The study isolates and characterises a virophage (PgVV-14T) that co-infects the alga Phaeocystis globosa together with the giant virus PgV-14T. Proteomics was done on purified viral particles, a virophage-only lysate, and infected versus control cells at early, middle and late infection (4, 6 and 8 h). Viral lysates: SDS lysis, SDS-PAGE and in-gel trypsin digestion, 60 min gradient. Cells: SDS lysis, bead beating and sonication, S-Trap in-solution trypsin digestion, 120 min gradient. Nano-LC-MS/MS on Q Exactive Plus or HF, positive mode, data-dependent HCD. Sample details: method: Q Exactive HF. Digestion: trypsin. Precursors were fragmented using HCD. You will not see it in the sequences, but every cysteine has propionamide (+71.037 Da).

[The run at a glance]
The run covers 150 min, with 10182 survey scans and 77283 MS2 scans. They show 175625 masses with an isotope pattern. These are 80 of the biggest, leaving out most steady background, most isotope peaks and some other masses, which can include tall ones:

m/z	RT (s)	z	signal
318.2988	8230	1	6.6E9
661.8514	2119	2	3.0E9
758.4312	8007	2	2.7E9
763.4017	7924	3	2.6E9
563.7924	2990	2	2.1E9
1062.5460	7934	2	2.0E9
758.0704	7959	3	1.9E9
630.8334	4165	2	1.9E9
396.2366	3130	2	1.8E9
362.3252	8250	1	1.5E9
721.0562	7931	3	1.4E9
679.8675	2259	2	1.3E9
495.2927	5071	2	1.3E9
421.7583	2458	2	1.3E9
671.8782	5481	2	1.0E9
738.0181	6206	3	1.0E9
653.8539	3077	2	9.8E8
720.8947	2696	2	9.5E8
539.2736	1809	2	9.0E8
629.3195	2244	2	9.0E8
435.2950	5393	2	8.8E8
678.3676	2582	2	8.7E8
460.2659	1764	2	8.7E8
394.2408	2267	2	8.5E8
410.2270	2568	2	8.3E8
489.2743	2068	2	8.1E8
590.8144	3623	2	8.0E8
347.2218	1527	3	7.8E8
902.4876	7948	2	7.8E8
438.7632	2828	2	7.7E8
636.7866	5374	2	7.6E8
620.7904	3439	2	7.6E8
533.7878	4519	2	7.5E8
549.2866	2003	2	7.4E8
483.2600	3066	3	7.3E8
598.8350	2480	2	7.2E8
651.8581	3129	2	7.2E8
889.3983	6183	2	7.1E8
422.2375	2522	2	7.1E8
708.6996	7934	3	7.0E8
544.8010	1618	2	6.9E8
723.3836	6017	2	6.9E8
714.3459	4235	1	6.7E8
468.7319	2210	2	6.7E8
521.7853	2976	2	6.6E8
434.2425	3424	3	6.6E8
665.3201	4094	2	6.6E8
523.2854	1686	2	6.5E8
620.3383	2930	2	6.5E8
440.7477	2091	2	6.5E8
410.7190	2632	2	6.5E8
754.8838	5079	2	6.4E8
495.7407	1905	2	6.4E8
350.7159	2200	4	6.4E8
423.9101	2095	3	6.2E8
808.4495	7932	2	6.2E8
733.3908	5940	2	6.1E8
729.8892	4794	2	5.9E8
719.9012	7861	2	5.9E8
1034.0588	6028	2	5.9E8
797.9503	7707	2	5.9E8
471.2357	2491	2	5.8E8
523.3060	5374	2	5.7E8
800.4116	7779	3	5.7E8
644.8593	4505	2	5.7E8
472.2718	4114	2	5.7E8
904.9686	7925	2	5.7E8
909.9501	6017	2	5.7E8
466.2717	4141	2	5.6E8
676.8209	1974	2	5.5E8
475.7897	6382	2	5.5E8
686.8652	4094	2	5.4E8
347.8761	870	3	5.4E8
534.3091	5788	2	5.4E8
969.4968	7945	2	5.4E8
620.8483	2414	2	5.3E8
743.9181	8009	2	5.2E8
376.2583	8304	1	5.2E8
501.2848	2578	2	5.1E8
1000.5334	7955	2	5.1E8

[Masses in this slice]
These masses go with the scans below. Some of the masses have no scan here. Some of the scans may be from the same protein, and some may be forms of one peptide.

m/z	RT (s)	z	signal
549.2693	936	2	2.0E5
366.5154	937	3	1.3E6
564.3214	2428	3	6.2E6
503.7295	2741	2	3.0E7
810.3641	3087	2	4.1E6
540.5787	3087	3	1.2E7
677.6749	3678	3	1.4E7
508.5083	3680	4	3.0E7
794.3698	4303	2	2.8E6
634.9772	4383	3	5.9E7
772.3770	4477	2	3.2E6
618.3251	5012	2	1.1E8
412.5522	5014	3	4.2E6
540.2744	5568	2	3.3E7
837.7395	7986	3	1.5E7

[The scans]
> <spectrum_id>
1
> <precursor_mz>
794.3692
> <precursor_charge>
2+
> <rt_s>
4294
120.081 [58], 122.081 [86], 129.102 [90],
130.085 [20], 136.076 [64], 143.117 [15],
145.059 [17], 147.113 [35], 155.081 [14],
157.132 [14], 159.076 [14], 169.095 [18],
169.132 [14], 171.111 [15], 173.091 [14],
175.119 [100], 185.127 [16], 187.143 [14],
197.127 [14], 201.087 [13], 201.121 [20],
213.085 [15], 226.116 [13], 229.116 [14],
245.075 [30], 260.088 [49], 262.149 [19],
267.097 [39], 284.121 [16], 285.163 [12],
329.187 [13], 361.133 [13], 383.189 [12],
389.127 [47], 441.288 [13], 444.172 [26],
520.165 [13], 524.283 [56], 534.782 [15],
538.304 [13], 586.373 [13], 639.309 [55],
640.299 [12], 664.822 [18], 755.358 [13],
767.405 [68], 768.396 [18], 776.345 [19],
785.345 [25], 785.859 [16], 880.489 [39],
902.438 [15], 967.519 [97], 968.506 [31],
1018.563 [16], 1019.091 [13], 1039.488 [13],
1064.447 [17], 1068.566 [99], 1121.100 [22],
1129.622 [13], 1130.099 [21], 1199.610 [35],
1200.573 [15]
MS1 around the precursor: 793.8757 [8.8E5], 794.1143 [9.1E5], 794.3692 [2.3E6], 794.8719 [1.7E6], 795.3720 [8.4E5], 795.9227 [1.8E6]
Marked peaks: 136.08 Y immonium | 145.06 b_2 | 175.12 y_1 | 201.12 int(SL) | 245.08 int(DE) | 260.09 b_3 | 262.15 y_2 | 361.13 a_4 | 389.13 b_4 | 520.17 b_5 | 524.28 y_4 | 534.78 y_9(2+) | 639.31 y_5 | 664.82 y_11(2+) | 767.41 y_6 | 785.86 parent-NH3(2+) | 880.49 y_7 | 967.52 y_8 | 1064.45 b_10 | 1068.57 y_9 | 1199.61 y_10
Rank 1: SGDEMTSLKDYVSR, probability 99%
From: Histidine kinase/HSP90-like ATPase domain-containing protein (PANT1444_LOCUS2762, A0A6T7NR60, Phaeocystis antarctica)

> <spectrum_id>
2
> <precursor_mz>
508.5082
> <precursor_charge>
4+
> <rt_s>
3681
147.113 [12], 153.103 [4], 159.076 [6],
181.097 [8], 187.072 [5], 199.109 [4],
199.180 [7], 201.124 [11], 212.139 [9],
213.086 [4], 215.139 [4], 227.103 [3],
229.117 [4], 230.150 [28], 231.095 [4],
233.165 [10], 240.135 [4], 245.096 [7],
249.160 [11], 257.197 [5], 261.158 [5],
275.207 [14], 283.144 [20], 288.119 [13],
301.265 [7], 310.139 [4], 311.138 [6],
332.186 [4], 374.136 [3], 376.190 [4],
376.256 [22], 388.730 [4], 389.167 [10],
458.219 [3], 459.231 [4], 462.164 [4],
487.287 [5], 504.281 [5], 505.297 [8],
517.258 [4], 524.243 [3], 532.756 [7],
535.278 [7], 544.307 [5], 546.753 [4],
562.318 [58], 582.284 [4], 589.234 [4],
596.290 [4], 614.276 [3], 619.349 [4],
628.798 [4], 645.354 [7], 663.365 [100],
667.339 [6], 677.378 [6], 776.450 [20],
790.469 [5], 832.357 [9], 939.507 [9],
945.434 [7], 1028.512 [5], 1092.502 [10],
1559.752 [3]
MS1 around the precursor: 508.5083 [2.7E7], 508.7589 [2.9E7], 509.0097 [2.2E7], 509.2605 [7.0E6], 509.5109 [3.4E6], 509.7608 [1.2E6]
Marked peaks: 147.11 y_1 | 159.08 int(TG) | 181.10 b_2-CH4SO | 199.11 int(PE-CO) | 201.12 int(DI-CO) | 213.09 int(E[Methyl]S-H2O) | 215.14 int(IT) | 227.10 int(PE) | 229.12 int(DI) | 231.10 int(E[Methyl]S) | 233.17 int(IF-CO) | 245.10 b_2 | 257.20 y_2-H2O | 261.16 int(IF) | 275.21 y_2 | 283.14 int(FY-CO) | 288.12 int(GE[Methyl]S) | 310.14 b_3-CH4SO | 311.14 int(FY) | 332.19 y_6(2+) | 374.14 b_3 | 388.73 y_7(2+) | 389.17 int(TGE[Methyl]S) | 487.29 y_4-H2O | 504.28 int(KDIF) | 505.30 y_4 | 535.28 y_9-NH3(2+) | 544.31 y_5-H2O | 546.75 b_9(2+) | 562.32 y_5 | 645.35 y_6-H2O | 663.37 y_6 | 776.45 y_7 | 832.36 b_7 | 939.51 y_8 | 945.43 b_8 | 1092.50 b_9
Rank 1: M[Oxidation]PESQKDIFYITGE[Methyl]SKK, probability 35% or M[Oxidation]PESQKDIFYITGESK[Methyl]K, probability 30% or MP[Oxidation]ESQKDIFYITGESK[Methyl]K, probability 5%
From: Histidine kinase/HSP90-like ATPase domain-containing protein (PANT1444_LOCUS2762, A0A6T7NR60, Phaeocystis antarctica), if the peptide is right

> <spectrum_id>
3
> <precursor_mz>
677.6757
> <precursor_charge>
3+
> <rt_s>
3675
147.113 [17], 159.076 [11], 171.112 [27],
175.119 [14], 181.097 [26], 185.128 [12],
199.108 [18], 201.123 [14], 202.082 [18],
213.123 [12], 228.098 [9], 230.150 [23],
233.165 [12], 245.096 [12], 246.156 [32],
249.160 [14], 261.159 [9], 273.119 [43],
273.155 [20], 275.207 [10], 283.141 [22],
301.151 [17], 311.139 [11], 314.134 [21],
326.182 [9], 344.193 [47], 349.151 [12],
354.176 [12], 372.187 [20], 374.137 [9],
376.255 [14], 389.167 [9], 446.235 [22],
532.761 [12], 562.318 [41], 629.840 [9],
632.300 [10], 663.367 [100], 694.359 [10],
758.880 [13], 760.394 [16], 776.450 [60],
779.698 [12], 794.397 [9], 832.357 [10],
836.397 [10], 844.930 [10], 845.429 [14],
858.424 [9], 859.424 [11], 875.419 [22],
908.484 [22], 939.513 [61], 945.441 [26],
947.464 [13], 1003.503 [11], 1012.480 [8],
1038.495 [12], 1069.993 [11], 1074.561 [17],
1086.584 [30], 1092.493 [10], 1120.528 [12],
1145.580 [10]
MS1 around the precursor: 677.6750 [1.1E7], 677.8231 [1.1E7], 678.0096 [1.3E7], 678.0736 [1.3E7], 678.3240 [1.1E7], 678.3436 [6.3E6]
Marked peaks: 147.11 y_1 | 181.10 b_2-CH4SO | 245.10 b_2 | 314.13 int(PES) | 326.18 int(SQK-H2O) | 344.19 int(SQK) | 372.19 int(QKD) | 374.14 b_3 | 376.26 y_3 | 562.32 y_5 | 663.37 y_6 | 776.45 y_7 | 832.36 b_7 | 939.51 y_8 | 945.44 b_8 | 1086.58 y_9 | 1092.49 b_9
Rank 1: M[Oxidation]PESQKDIFYITGESK[Methyl]K, probability 40% or M[Oxidation]PESQKDIFYITGE[Methyl]SKK, probability 30%
From: Histidine kinase/HSP90-like ATPase domain-containing protein (PANT1444_LOCUS2762, A0A6T7NR60, Phaeocystis antarctica), if the peptide is right

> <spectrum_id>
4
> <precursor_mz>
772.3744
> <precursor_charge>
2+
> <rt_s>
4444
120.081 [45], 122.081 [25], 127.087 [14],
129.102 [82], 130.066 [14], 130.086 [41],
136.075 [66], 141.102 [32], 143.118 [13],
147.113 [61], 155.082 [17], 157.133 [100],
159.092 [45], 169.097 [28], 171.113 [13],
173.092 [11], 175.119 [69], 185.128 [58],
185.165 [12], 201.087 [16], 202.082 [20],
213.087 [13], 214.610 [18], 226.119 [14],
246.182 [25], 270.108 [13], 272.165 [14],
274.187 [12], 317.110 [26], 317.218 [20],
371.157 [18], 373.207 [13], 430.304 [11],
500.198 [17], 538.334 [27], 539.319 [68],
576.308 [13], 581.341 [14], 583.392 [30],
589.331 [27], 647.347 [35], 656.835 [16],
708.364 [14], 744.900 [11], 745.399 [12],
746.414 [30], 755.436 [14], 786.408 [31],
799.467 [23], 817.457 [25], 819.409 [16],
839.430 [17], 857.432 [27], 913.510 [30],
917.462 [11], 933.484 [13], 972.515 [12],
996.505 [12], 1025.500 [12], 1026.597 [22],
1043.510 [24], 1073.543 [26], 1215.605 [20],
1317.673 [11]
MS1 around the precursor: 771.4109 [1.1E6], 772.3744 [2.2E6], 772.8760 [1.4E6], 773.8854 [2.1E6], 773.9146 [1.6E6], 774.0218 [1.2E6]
Marked peaks: none
Rank 1: unknown

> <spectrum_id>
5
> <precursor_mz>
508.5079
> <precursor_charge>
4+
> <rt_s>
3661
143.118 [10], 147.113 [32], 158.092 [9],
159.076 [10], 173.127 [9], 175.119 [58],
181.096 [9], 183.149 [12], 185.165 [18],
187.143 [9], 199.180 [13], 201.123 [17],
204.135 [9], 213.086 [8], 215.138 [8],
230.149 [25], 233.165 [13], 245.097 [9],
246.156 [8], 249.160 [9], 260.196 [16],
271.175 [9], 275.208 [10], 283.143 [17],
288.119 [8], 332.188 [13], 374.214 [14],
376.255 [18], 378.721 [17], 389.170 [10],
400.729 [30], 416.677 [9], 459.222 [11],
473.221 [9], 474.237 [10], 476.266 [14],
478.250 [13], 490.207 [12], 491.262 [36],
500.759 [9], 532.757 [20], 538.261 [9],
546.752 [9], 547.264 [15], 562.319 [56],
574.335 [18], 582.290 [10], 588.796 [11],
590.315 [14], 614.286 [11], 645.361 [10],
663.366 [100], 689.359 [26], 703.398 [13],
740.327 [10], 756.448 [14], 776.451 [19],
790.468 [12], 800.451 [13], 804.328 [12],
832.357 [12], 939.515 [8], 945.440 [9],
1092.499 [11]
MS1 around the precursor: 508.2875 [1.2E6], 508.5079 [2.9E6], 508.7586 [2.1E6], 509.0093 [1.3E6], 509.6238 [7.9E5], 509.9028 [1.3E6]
Marked peaks: 147.11 y_1 | 181.10 b_2-CH4SO | 245.10 b_2 | 288.12 int(TGE) | 332.19 y_6(2+) | 376.26 y_3 | 416.68 b_7(2+) | 459.22 int(SQKD) | 473.22 b_8(2+) | 546.75 b_9(2+) | 562.32 y_5 | 645.36 y_6-H2O | 663.37 y_6 | 776.45 y_7 | 832.36 b_7 | 939.52 y_8 | 945.44 b_8 | 1092.50 b_9
Rank 1: M[Oxidation]PESQKDIFYITGESK[Methyl]K, probability 45% or M[Oxidation]PESQKDIFYITGE[Methyl]SKK, probability 25%
From: Histidine kinase/HSP90-like ATPase domain-containing protein (PANT1444_LOCUS2762, A0A6T7NR60, Phaeocystis antarctica), if the peptide is right

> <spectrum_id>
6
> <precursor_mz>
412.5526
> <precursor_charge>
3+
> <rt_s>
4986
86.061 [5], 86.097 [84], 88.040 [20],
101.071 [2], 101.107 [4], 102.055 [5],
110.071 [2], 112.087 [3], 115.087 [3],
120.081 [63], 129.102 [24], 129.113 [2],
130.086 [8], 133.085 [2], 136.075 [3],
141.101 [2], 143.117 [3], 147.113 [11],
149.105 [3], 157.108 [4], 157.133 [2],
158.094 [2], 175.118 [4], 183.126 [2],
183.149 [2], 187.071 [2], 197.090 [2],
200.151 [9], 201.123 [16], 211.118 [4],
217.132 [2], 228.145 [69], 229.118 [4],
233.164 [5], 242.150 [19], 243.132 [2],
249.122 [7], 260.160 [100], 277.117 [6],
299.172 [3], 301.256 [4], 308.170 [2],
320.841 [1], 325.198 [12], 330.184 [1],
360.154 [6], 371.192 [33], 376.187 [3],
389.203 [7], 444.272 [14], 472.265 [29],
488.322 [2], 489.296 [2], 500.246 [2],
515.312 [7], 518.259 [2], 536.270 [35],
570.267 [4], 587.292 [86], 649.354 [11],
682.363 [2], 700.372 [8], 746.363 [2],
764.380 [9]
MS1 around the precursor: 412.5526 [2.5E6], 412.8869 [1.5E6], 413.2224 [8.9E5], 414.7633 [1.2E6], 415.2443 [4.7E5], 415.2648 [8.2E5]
Marked peaks: 86.10 L/I immonium | 88.04 D immonium | 101.11 K immonium | 102.06 E immonium | 112.09 R-NH3 immonium | 120.08 F immonium | 129.10 y_1-H2O | 129.11 a_1 | 130.09 y_1-NH3 | 147.11 y_1 | 200.15 a_2 | 201.12 int(DL-CO) | 211.12 b_2-NH3 | 228.15 b_2 | 229.12 int(DL) | 242.15 y_2-H2O | 243.13 y_2-NH3 | 249.12 int(FE-CO) | 260.16 y_2 | 277.12 int(FE) | 308.17 b_3-NH3 | 325.20 b_3 | 360.15 int(PFD) | 371.19 y_3-H2O | 376.19 int(FDL) | 389.20 y_3 | 444.27 a_4 | 472.27 b_4 | 518.26 y_4-H2O | 536.27 y_4 | 570.27 b_5-NH3 | 587.29 b_5 | 649.35 y_5 | 682.36 b_6-H2O | 700.37 b_6 | 764.38 y_6
Rank 1: RAPFDLFEP[Oxidation]K, probability 90%
From: Histidine kinase/HSP90-like ATPase domain-containing protein (PANT1444_LOCUS2762, A0A6T7NR60, Phaeocystis antarctica)

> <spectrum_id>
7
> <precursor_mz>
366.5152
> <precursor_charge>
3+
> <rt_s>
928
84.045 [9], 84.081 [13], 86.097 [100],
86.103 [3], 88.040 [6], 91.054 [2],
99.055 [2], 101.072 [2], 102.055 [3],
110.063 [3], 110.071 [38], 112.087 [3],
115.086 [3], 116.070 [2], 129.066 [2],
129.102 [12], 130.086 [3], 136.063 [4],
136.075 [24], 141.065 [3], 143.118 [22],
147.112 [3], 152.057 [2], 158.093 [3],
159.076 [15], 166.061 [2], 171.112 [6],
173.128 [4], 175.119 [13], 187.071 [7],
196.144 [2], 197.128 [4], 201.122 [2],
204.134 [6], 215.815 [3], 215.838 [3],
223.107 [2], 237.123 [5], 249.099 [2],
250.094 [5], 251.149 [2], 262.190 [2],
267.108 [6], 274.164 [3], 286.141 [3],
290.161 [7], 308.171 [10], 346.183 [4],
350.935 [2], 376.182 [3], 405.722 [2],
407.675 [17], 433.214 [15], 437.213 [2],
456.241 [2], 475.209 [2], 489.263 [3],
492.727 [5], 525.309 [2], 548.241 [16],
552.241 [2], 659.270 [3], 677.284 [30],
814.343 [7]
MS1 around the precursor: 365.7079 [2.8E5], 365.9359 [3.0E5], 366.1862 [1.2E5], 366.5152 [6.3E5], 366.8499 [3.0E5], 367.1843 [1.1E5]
Marked peaks: 84.05 E-H2O immonium | 86.10 L/I immonium | 88.04 D immonium | 102.06 E immonium | 110.07 H immonium | 112.09 R-NH3 immonium | 143.12 a_2 | 158.09 y_1-NH3 | 171.11 b_2 | 175.12 y_1 | 249.10 int(HE-H2O) | 251.15 int(IH) | 267.11 int(HE) | 308.17 int(GIH) | 346.18 y_3 | 407.68 y_7(2+) | 433.21 y_4 | 437.21 int(GIHE) | 492.73 y_9(2+) | 548.24 y_5 | 659.27 y_6-H2O | 677.28 y_6 | 814.34 y_7
Rank 1: LGIHEDSGNR, probability 99%
From: Histidine kinase/HSP90-like ATPase domain-containing protein (PANT1444_LOCUS2762, A0A6T7NR60, Phaeocystis antarctica)

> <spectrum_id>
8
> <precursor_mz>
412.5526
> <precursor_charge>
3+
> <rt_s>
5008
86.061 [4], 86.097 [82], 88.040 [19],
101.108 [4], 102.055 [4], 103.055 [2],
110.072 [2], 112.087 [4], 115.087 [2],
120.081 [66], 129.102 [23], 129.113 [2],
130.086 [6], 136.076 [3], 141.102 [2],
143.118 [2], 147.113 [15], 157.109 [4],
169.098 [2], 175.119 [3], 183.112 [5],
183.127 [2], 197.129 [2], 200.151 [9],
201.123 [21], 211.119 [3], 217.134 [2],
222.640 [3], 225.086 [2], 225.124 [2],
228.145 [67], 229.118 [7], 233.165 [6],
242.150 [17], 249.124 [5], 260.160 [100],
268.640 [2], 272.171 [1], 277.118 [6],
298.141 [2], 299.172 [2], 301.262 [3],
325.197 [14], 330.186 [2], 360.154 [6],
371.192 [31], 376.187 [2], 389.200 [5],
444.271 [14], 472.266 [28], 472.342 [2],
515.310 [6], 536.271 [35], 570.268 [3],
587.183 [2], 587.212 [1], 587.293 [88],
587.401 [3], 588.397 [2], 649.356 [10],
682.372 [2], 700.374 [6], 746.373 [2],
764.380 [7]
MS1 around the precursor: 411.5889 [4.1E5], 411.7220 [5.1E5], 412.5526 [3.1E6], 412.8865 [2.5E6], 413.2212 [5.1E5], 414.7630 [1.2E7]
The same precursor as scan 6 and at about the same time. Recurring here: scan 6's b_5, b_6, y_1, y_2, y_3, y_4, y_5 and y_6.
Marked peaks: 86.10 L/I immonium | 88.04 D immonium | 101.11 K immonium | 102.06 E immonium | 112.09 R-NH3 immonium | 120.08 F immonium | 129.10 y_1-H2O | 129.11 a_1 | 130.09 y_1-NH3 | 141.10 int(AP-CO) | 147.11 y_1 | 169.10 int(AP) | 200.15 a_2 | 201.12 int(DL-CO) | 211.12 b_2-NH3 | 228.15 b_2 | 229.12 int(DL) | 242.15 y_2-H2O | 249.12 int(FE-CO) | 260.16 y_2 | 268.64 y_4(2+) | 277.12 int(FE) | 325.20 b_3 | 360.15 int(PFD) | 371.19 y_3-H2O | 376.19 int(FDL) | 389.20 y_3 | 444.27 a_4 | 472.27 b_4 | 536.27 y_4 | 570.27 b_5-NH3 | 587.29 b_5 | 649.36 y_5 | 682.37 b_6-H2O | 700.37 b_6 | 746.37 y_6-H2O | 764.38 y_6
Rank 1: RAPFDLFEP[Oxidation]K, probability 90%
From: Histidine kinase/HSP90-like ATPase domain-containing protein (PANT1444_LOCUS2762, A0A6T7NR60, Phaeocystis antarctica)

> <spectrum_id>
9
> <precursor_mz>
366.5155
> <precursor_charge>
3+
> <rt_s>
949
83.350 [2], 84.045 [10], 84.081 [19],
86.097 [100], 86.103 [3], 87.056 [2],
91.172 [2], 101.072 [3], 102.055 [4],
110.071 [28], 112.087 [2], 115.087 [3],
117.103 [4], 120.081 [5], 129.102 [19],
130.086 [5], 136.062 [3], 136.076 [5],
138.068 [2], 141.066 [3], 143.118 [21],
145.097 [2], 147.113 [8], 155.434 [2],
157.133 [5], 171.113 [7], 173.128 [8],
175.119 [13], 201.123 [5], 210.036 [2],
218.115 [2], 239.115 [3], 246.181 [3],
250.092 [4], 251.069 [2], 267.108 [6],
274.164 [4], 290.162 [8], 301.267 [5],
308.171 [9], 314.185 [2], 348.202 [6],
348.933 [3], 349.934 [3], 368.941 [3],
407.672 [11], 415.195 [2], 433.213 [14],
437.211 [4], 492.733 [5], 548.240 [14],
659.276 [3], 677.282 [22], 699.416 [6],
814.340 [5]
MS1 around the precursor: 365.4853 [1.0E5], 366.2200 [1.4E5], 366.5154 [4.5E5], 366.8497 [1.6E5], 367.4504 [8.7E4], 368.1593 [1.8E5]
The same precursor as scan 7 and at about the same time. Recurring here: scan 7's b_2, y_1, y_4, y_5, y_6, y_7, y_7(2+) and y_9(2+).
Marked peaks: 84.05 E-H2O immonium | 86.10 L/I immonium | 87.06 N immonium | 102.06 E immonium | 110.07 H immonium | 112.09 R-NH3 immonium | 143.12 a_2 | 171.11 b_2 | 175.12 y_1 | 239.12 int(HE-CO) | 267.11 int(HE) | 308.17 int(GIH) | 407.67 y_7(2+) | 433.21 y_4 | 437.21 int(GIHE) | 492.73 y_9(2+) | 548.24 y_5 | 659.28 y_6-H2O | 677.28 y_6 | 814.34 y_7
Rank 1: LGIHEDSGNR, probability 99%
From: Histidine kinase/HSP90-like ATPase domain-containing protein (PANT1444_LOCUS2762, A0A6T7NR60, Phaeocystis antarctica)

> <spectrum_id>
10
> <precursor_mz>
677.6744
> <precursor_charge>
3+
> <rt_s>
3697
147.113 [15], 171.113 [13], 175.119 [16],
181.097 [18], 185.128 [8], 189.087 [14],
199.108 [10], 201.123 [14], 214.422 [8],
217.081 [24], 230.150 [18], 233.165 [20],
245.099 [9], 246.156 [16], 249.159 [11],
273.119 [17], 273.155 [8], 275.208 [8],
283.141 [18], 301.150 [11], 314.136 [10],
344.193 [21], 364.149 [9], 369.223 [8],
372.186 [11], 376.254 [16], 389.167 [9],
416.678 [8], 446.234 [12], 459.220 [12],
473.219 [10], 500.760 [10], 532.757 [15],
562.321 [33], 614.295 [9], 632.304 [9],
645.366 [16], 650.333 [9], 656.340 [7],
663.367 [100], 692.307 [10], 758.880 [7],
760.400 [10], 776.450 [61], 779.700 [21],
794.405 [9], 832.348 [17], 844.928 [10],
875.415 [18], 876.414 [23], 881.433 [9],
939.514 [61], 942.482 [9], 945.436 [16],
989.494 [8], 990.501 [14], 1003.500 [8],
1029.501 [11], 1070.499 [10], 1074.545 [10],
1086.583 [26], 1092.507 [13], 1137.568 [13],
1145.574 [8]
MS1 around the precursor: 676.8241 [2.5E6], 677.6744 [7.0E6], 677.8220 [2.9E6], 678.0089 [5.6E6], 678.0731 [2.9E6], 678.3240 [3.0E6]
Marked peaks: 147.11 y_1 | 181.10 b_2-CH4SO | 189.09 int(ES-CO) | 217.08 int(ES) | 230.15 int(SK[Methyl]) | 245.10 b_2 | 273.16 y_5-NH3(2+) | 314.14 int(PES) | 344.19 int(SQK) | 372.19 int(QKD) | 376.25 y_3 | 416.68 b_7(2+) | 459.22 int(SQKD) | 473.22 b_8(2+) | 562.32 y_5 | 645.37 y_6-H2O | 656.34 parent-CH4SO(3+) | 663.37 y_6 | 776.45 y_7 | 832.35 b_7 | 881.43 b_8-CH4SO | 939.51 y_8 | 942.48 y_16(2+) | 945.44 b_8 | 1086.58 y_9 | 1092.51 b_9
Rank 1: M[Oxidation]PESQKDIFYITGESK[Methyl]K, probability 40% or M[Oxidation]PESQKDIFYITGE[Methyl]SKK, probability 35%
From: Histidine kinase/HSP90-like ATPase domain-containing protein (PANT1444_LOCUS2762, A0A6T7NR60, Phaeocystis antarctica), if the peptide is right

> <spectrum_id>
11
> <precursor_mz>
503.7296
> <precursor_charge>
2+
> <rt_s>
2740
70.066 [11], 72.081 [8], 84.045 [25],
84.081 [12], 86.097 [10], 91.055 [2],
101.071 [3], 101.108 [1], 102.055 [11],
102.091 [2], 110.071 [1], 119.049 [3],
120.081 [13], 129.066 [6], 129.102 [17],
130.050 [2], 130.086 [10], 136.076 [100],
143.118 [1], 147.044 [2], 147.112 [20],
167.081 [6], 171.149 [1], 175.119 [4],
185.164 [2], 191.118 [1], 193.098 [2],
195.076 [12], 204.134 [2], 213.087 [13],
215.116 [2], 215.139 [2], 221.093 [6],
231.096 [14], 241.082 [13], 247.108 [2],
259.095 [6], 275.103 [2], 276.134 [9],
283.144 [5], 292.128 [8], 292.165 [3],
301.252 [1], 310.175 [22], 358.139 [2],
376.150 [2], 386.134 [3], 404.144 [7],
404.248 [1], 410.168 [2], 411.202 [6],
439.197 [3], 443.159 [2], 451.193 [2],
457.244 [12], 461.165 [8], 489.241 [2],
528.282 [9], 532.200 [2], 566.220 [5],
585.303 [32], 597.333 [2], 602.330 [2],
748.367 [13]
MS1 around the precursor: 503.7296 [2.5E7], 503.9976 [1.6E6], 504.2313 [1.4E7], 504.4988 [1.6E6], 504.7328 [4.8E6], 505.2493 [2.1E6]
Marked peaks: 84.05 E-H2O immonium | 84.08 K-NH3 immonium | 101.07 int(GA-CO) | 101.11 K immonium | 102.06 a_1 | 120.08 F immonium | 129.07 int(GA) | 129.10 y_1-H2O | 130.09 y_1-NH3 | 136.08 Y immonium | 147.11 y_1 | 193.10 int(YG-CO) | 221.09 int(YG) | 231.10 a_2 | 241.08 b_2-H2O | 259.10 b_2 | 276.13 int(GAF) | 292.13 int(YGA) | 292.17 y_2-H2O | 310.18 y_2 | 404.14 b_3-H2O | 439.20 int(YGAF) | 457.24 y_3 | 461.17 b_4-H2O | 528.28 y_4 | 532.20 b_5-H2O | 585.30 y_5 | 748.37 y_6
Rank 1: EEYGAFYK, probability 99%
From: Histidine kinase/HSP90-like ATPase domain-containing protein (PANT1444_LOCUS2762, A0A6T7NR60, Phaeocystis antarctica)

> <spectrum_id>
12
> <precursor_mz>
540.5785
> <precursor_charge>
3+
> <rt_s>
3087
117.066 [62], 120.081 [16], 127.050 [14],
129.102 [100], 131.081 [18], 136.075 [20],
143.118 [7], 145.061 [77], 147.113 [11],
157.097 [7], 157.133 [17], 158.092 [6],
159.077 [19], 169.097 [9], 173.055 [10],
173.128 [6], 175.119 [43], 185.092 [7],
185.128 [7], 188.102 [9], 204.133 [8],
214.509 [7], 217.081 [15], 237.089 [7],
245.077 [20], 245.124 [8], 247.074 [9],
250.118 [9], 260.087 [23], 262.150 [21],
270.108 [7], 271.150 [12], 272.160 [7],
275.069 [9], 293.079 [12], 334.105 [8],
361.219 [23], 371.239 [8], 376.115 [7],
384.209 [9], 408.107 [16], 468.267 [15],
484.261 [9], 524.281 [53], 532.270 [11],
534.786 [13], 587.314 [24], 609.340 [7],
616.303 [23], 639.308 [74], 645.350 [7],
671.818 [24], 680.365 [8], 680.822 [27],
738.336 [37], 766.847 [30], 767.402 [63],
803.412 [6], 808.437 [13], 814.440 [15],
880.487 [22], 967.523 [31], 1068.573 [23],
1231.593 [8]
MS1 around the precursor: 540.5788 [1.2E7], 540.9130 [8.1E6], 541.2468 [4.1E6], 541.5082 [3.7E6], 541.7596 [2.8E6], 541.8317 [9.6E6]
Relative to scan 1, the neutral mass is about 31.99 Da heavier. Recurring here: that scan's y_2, y_4, y_5, y_6, y_7, y_8, y_9 and y_9(2+). Shifted by that mass, divided by the ion's charge: scan 1's y_10 to 1231.59, y_11(2+) to 680.82.
Marked peaks: 117.07 a_2 | 127.05 b_2-H2O | 136.08 Y immonium | 145.06 b_2 | 158.09 y_1-NH3 | 173.06 int(GD) | 175.12 y_1 | 217.08 int(DE-CO) | 245.08 int(DE) | 245.12 y_2-NH3 | 260.09 b_3 | 262.15 y_2 | 275.07 int(EM[Dioxidation]-H2O) | 293.08 int(EM[Dioxidation]) | 361.22 y_3 | 384.21 y_6(2+) | 408.11 int(DEM[Dioxidation]) | 484.26 y_8(2+) | 524.28 y_4 | 534.79 y_9(2+) | 616.30 y_10(2+) | 639.31 y_5 | 671.82 y_11-H2O(2+) | 680.82 y_11(2+) | 738.34 y_12(2+) | 766.85 y_13(2+) | 767.40 y_6 | 880.49 y_7 | 967.52 y_8 | 1068.57 y_9 | 1231.59 y_10
Rank 1: SGDEM[Dioxidation]TSLKDYVSR, probability 90%
From: Histidine kinase/HSP90-like ATPase domain-containing protein (PANT1444_LOCUS2762, A0A6T7NR60, Phaeocystis antarctica)

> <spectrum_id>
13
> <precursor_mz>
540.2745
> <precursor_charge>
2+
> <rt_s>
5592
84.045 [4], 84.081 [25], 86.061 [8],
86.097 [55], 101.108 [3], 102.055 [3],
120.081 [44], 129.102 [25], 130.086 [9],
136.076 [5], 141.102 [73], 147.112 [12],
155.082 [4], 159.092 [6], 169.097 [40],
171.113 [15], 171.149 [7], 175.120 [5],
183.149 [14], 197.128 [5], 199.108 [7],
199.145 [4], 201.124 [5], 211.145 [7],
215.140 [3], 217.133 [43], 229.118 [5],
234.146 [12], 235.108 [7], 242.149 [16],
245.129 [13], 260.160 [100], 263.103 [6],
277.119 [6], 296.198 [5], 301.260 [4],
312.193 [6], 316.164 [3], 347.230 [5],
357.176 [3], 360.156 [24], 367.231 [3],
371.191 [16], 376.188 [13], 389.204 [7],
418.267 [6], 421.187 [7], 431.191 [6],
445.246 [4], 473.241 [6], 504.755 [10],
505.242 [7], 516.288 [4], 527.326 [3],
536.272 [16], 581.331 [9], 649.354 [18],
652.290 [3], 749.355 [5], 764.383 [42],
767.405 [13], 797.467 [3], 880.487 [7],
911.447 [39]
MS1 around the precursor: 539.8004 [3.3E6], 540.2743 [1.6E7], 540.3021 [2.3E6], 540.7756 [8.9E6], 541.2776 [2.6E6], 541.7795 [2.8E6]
Relative to scan 6, the neutral mass is about 156.10 Da lighter. The peaks in common include scan 6's y_1, y_2, y_3, y_4, y_5 and y_6. Shifted by that mass: scan 6's b_3 to 169.10 (b_2 here), b_4 to 316.16 (b_3 here), b_5 to 431.19 (b_4 here).
Marked peaks: 84.05 E-H2O immonium | 84.08 K-NH3 immonium | 86.10 L/I immonium | 101.11 K immonium | 102.06 E immonium | 120.08 F immonium | 129.10 y_1-H2O | 130.09 y_1-NH3 | 141.10 a_2 | 147.11 y_1 | 169.10 b_2 | 201.12 int(DL-CO) | 217.13 int(PF-CO) | 229.12 int(DL) | 235.11 int(FD-CO) | 242.15 y_2-H2O | 245.13 int(PF) | 260.16 y_2 | 263.10 int(FD) | 277.12 int(FE) | 316.16 b_3 | 360.16 int(PFD) | 371.19 y_3-H2O | 376.19 int(FDL) | 389.20 y_3 | 431.19 b_4 | 473.24 int(PFDL) | 504.76 y_8(2+) | 536.27 y_4 | 649.35 y_5 | 749.36 int(PFDLFE) | 764.38 y_6 | 911.45 y_7
Rank 1: APFDLFEP[Oxidation]K, probability 90%
From: Histidine kinase/HSP90-like ATPase domain-containing protein (PANT1444_LOCUS2762, A0A6T7NR60, Phaeocystis antarctica)

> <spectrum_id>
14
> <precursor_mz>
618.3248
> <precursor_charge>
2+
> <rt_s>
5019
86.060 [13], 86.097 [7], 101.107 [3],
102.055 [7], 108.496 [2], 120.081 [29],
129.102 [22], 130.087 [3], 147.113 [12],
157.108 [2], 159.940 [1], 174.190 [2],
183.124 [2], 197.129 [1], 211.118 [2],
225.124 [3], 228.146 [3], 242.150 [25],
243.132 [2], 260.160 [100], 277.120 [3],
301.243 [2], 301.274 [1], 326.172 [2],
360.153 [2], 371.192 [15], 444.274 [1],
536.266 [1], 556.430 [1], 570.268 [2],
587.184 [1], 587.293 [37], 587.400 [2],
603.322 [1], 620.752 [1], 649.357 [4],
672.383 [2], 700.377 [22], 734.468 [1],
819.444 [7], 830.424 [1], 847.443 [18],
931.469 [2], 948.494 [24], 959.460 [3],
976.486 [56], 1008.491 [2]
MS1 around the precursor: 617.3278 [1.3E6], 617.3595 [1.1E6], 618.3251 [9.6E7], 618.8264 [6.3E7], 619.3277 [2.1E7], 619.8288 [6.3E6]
Same neutral mass as scan 6, in a different charge state. Shared peaks include scan 6's b_2, b_5, b_6, y_1, y_2, y_4 and y_5.
Marked peaks: 86.10 L/I immonium | 101.11 K immonium | 102.06 E immonium | 120.08 F immonium | 129.10 y_1-H2O | 130.09 y_1-NH3 | 147.11 y_1 | 211.12 b_2-NH3 | 228.15 b_2 | 242.15 y_2-H2O | 243.13 y_2-NH3 | 260.16 y_2 | 277.12 int(FE) | 360.15 int(PFD) | 371.19 y_3-H2O | 536.27 y_4 | 570.27 b_5-NH3 | 587.29 b_5 | 649.36 y_5 | 672.38 a_6 | 700.38 b_6 | 830.42 b_7-NH3 | 847.44 b_7 | 948.49 a_8 | 959.46 b_8-NH3 | 976.49 b_8 | 1008.49 y_8
Rank 1: RAPFDLFEP[Oxidation]K, probability 90%
From: Histidine kinase/HSP90-like ATPase domain-containing protein (PANT1444_LOCUS2762, A0A6T7NR60, Phaeocystis antarctica)

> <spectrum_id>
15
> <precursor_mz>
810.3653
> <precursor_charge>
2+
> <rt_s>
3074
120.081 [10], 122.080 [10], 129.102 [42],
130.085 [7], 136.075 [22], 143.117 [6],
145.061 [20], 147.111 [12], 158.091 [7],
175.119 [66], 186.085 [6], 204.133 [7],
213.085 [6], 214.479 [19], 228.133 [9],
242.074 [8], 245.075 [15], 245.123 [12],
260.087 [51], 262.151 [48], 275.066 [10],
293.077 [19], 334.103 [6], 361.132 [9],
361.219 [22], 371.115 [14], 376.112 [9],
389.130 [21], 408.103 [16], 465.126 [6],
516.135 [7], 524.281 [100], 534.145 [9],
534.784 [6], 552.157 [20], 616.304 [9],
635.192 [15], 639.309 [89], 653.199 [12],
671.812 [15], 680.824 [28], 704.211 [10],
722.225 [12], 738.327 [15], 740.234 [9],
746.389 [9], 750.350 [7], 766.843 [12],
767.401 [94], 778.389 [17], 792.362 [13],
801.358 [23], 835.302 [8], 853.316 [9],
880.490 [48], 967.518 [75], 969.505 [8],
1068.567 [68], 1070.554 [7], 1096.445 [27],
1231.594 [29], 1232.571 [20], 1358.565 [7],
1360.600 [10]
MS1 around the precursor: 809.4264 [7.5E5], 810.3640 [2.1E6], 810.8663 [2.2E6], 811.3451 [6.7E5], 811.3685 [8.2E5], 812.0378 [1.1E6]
Same neutral mass as scan 12, in a different charge state and at about the same time. The peaks in common include scan 12's y_8, y_9, y_9(2+), y_10, y_10(2+), y_11(2+), y_12(2+) and y_13(2+).
Marked peaks: 136.08 Y immonium | 145.06 b_2 | 158.09 y_1-NH3 | 175.12 y_1 | 242.07 b_3-H2O | 245.08 int(DE) | 245.12 y_2-NH3 | 260.09 b_3 | 262.15 y_2 | 293.08 int(EM[Dioxidation]) | 361.13 a_4 | 361.22 y_3 | 371.12 b_4-H2O | 389.13 b_4 | 408.10 int(DEM[Dioxidation]) | 465.13 int(GDEM[Dioxidation]) | 524.28 y_4 | 534.15 b_5-H2O | 534.78 y_9(2+) | 552.16 b_5 | 616.30 y_10(2+) | 635.19 b_6-H2O | 639.31 y_5 | 653.20 b_6 | 671.81 y_11-H2O(2+) | 680.82 y_11(2+) | 722.23 b_7-H2O | 738.33 y_12(2+) | 740.23 b_7 | 766.84 y_13(2+) | 767.40 y_6 | 801.36 parent-H2O(2+) | 835.30 b_8-H2O | 853.32 b_8 | 880.49 y_7 | 967.52 y_8 | 1068.57 y_9 | 1096.45 b_10 | 1231.59 y_10 | 1358.57 b_12
Rank 1: SGDEM[Dioxidation]TSLKDYVSR, probability 90%
From: Histidine kinase/HSP90-like ATPase domain-containing protein (PANT1444_LOCUS2762, A0A6T7NR60, Phaeocystis antarctica)

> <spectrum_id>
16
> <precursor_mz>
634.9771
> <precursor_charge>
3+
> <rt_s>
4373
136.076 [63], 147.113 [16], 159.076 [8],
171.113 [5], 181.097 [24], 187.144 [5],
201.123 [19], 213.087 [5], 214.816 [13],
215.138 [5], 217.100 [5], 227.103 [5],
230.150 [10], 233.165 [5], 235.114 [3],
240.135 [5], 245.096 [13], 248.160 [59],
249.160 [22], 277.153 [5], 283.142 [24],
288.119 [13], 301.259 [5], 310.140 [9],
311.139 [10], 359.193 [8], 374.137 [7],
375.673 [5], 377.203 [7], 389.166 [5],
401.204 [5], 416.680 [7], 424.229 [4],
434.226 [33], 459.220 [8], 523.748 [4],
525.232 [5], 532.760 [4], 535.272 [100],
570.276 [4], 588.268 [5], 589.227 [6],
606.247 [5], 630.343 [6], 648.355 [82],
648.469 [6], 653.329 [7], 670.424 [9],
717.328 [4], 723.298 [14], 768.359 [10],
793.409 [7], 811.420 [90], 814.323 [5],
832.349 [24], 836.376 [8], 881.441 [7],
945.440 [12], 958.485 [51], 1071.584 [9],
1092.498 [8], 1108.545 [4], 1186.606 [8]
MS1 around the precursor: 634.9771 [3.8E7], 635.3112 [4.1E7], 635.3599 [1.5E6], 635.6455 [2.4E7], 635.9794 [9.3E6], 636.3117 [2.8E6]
Marked peaks: none
Rank 1: unassigned

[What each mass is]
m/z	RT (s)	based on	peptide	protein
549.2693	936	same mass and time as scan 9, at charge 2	LGIHEDSGNR	Histidine kinase/HSP90-like ATPase domain-containing protein (A0A6T7NR60)
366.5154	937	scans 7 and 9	LGIHEDSGNR	Histidine kinase/HSP90-like ATPase domain-containing protein (A0A6T7NR60)
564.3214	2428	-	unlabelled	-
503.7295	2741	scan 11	EEYGAFYK	Histidine kinase/HSP90-like ATPase domain-containing protein (A0A6T7NR60)
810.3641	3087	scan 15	SGDEM[Dioxidation]TSLKDYVSR	Histidine kinase/HSP90-like ATPase domain-containing protein (A0A6T7NR60)
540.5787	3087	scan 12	SGDEM[Dioxidation]TSLKDYVSR	Histidine kinase/HSP90-like ATPase domain-containing protein (A0A6T7NR60)
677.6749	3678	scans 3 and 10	M[Oxidation]PESQKDIFYITGESK[Methyl]K (only a guess)	Histidine kinase/HSP90-like ATPase domain-containing protein (A0A6T7NR60), if the peptide is right
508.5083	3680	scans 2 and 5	M[Oxidation]PESQKDIFYITGESK[Methyl]K (only a guess)	Histidine kinase/HSP90-like ATPase domain-containing protein (A0A6T7NR60), if the peptide is right
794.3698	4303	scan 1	SGDEMTSLKDYVSR	Histidine kinase/HSP90-like ATPase domain-containing protein (A0A6T7NR60)
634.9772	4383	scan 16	unlabelled	-
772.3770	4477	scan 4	unlabelled	-
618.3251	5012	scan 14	RAPFDLFEP[Oxidation]K	Histidine kinase/HSP90-like ATPase domain-containing protein (A0A6T7NR60)
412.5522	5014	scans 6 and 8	RAPFDLFEP[Oxidation]K	Histidine kinase/HSP90-like ATPase domain-containing protein (A0A6T7NR60)
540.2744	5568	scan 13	APFDLFEP[Oxidation]K	Histidine kinase/HSP90-like ATPase domain-containing protein (A0A6T7NR60)
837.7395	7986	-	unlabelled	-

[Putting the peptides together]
- Scans 1, 6, 7, 8, 9, 11, 12, 13, 14 and 15: 5 peptides of Histidine kinase/HSP90-like ATPase domain-containing protein (PANT1444_LOCUS2762, A0A6T7NR60, Phaeocystis antarctica). These scans cover residues 286-293, 325-334, 427-436 and 450-463 of its 707 residues. Scans 2, 3, 5 and 10 may belong here too.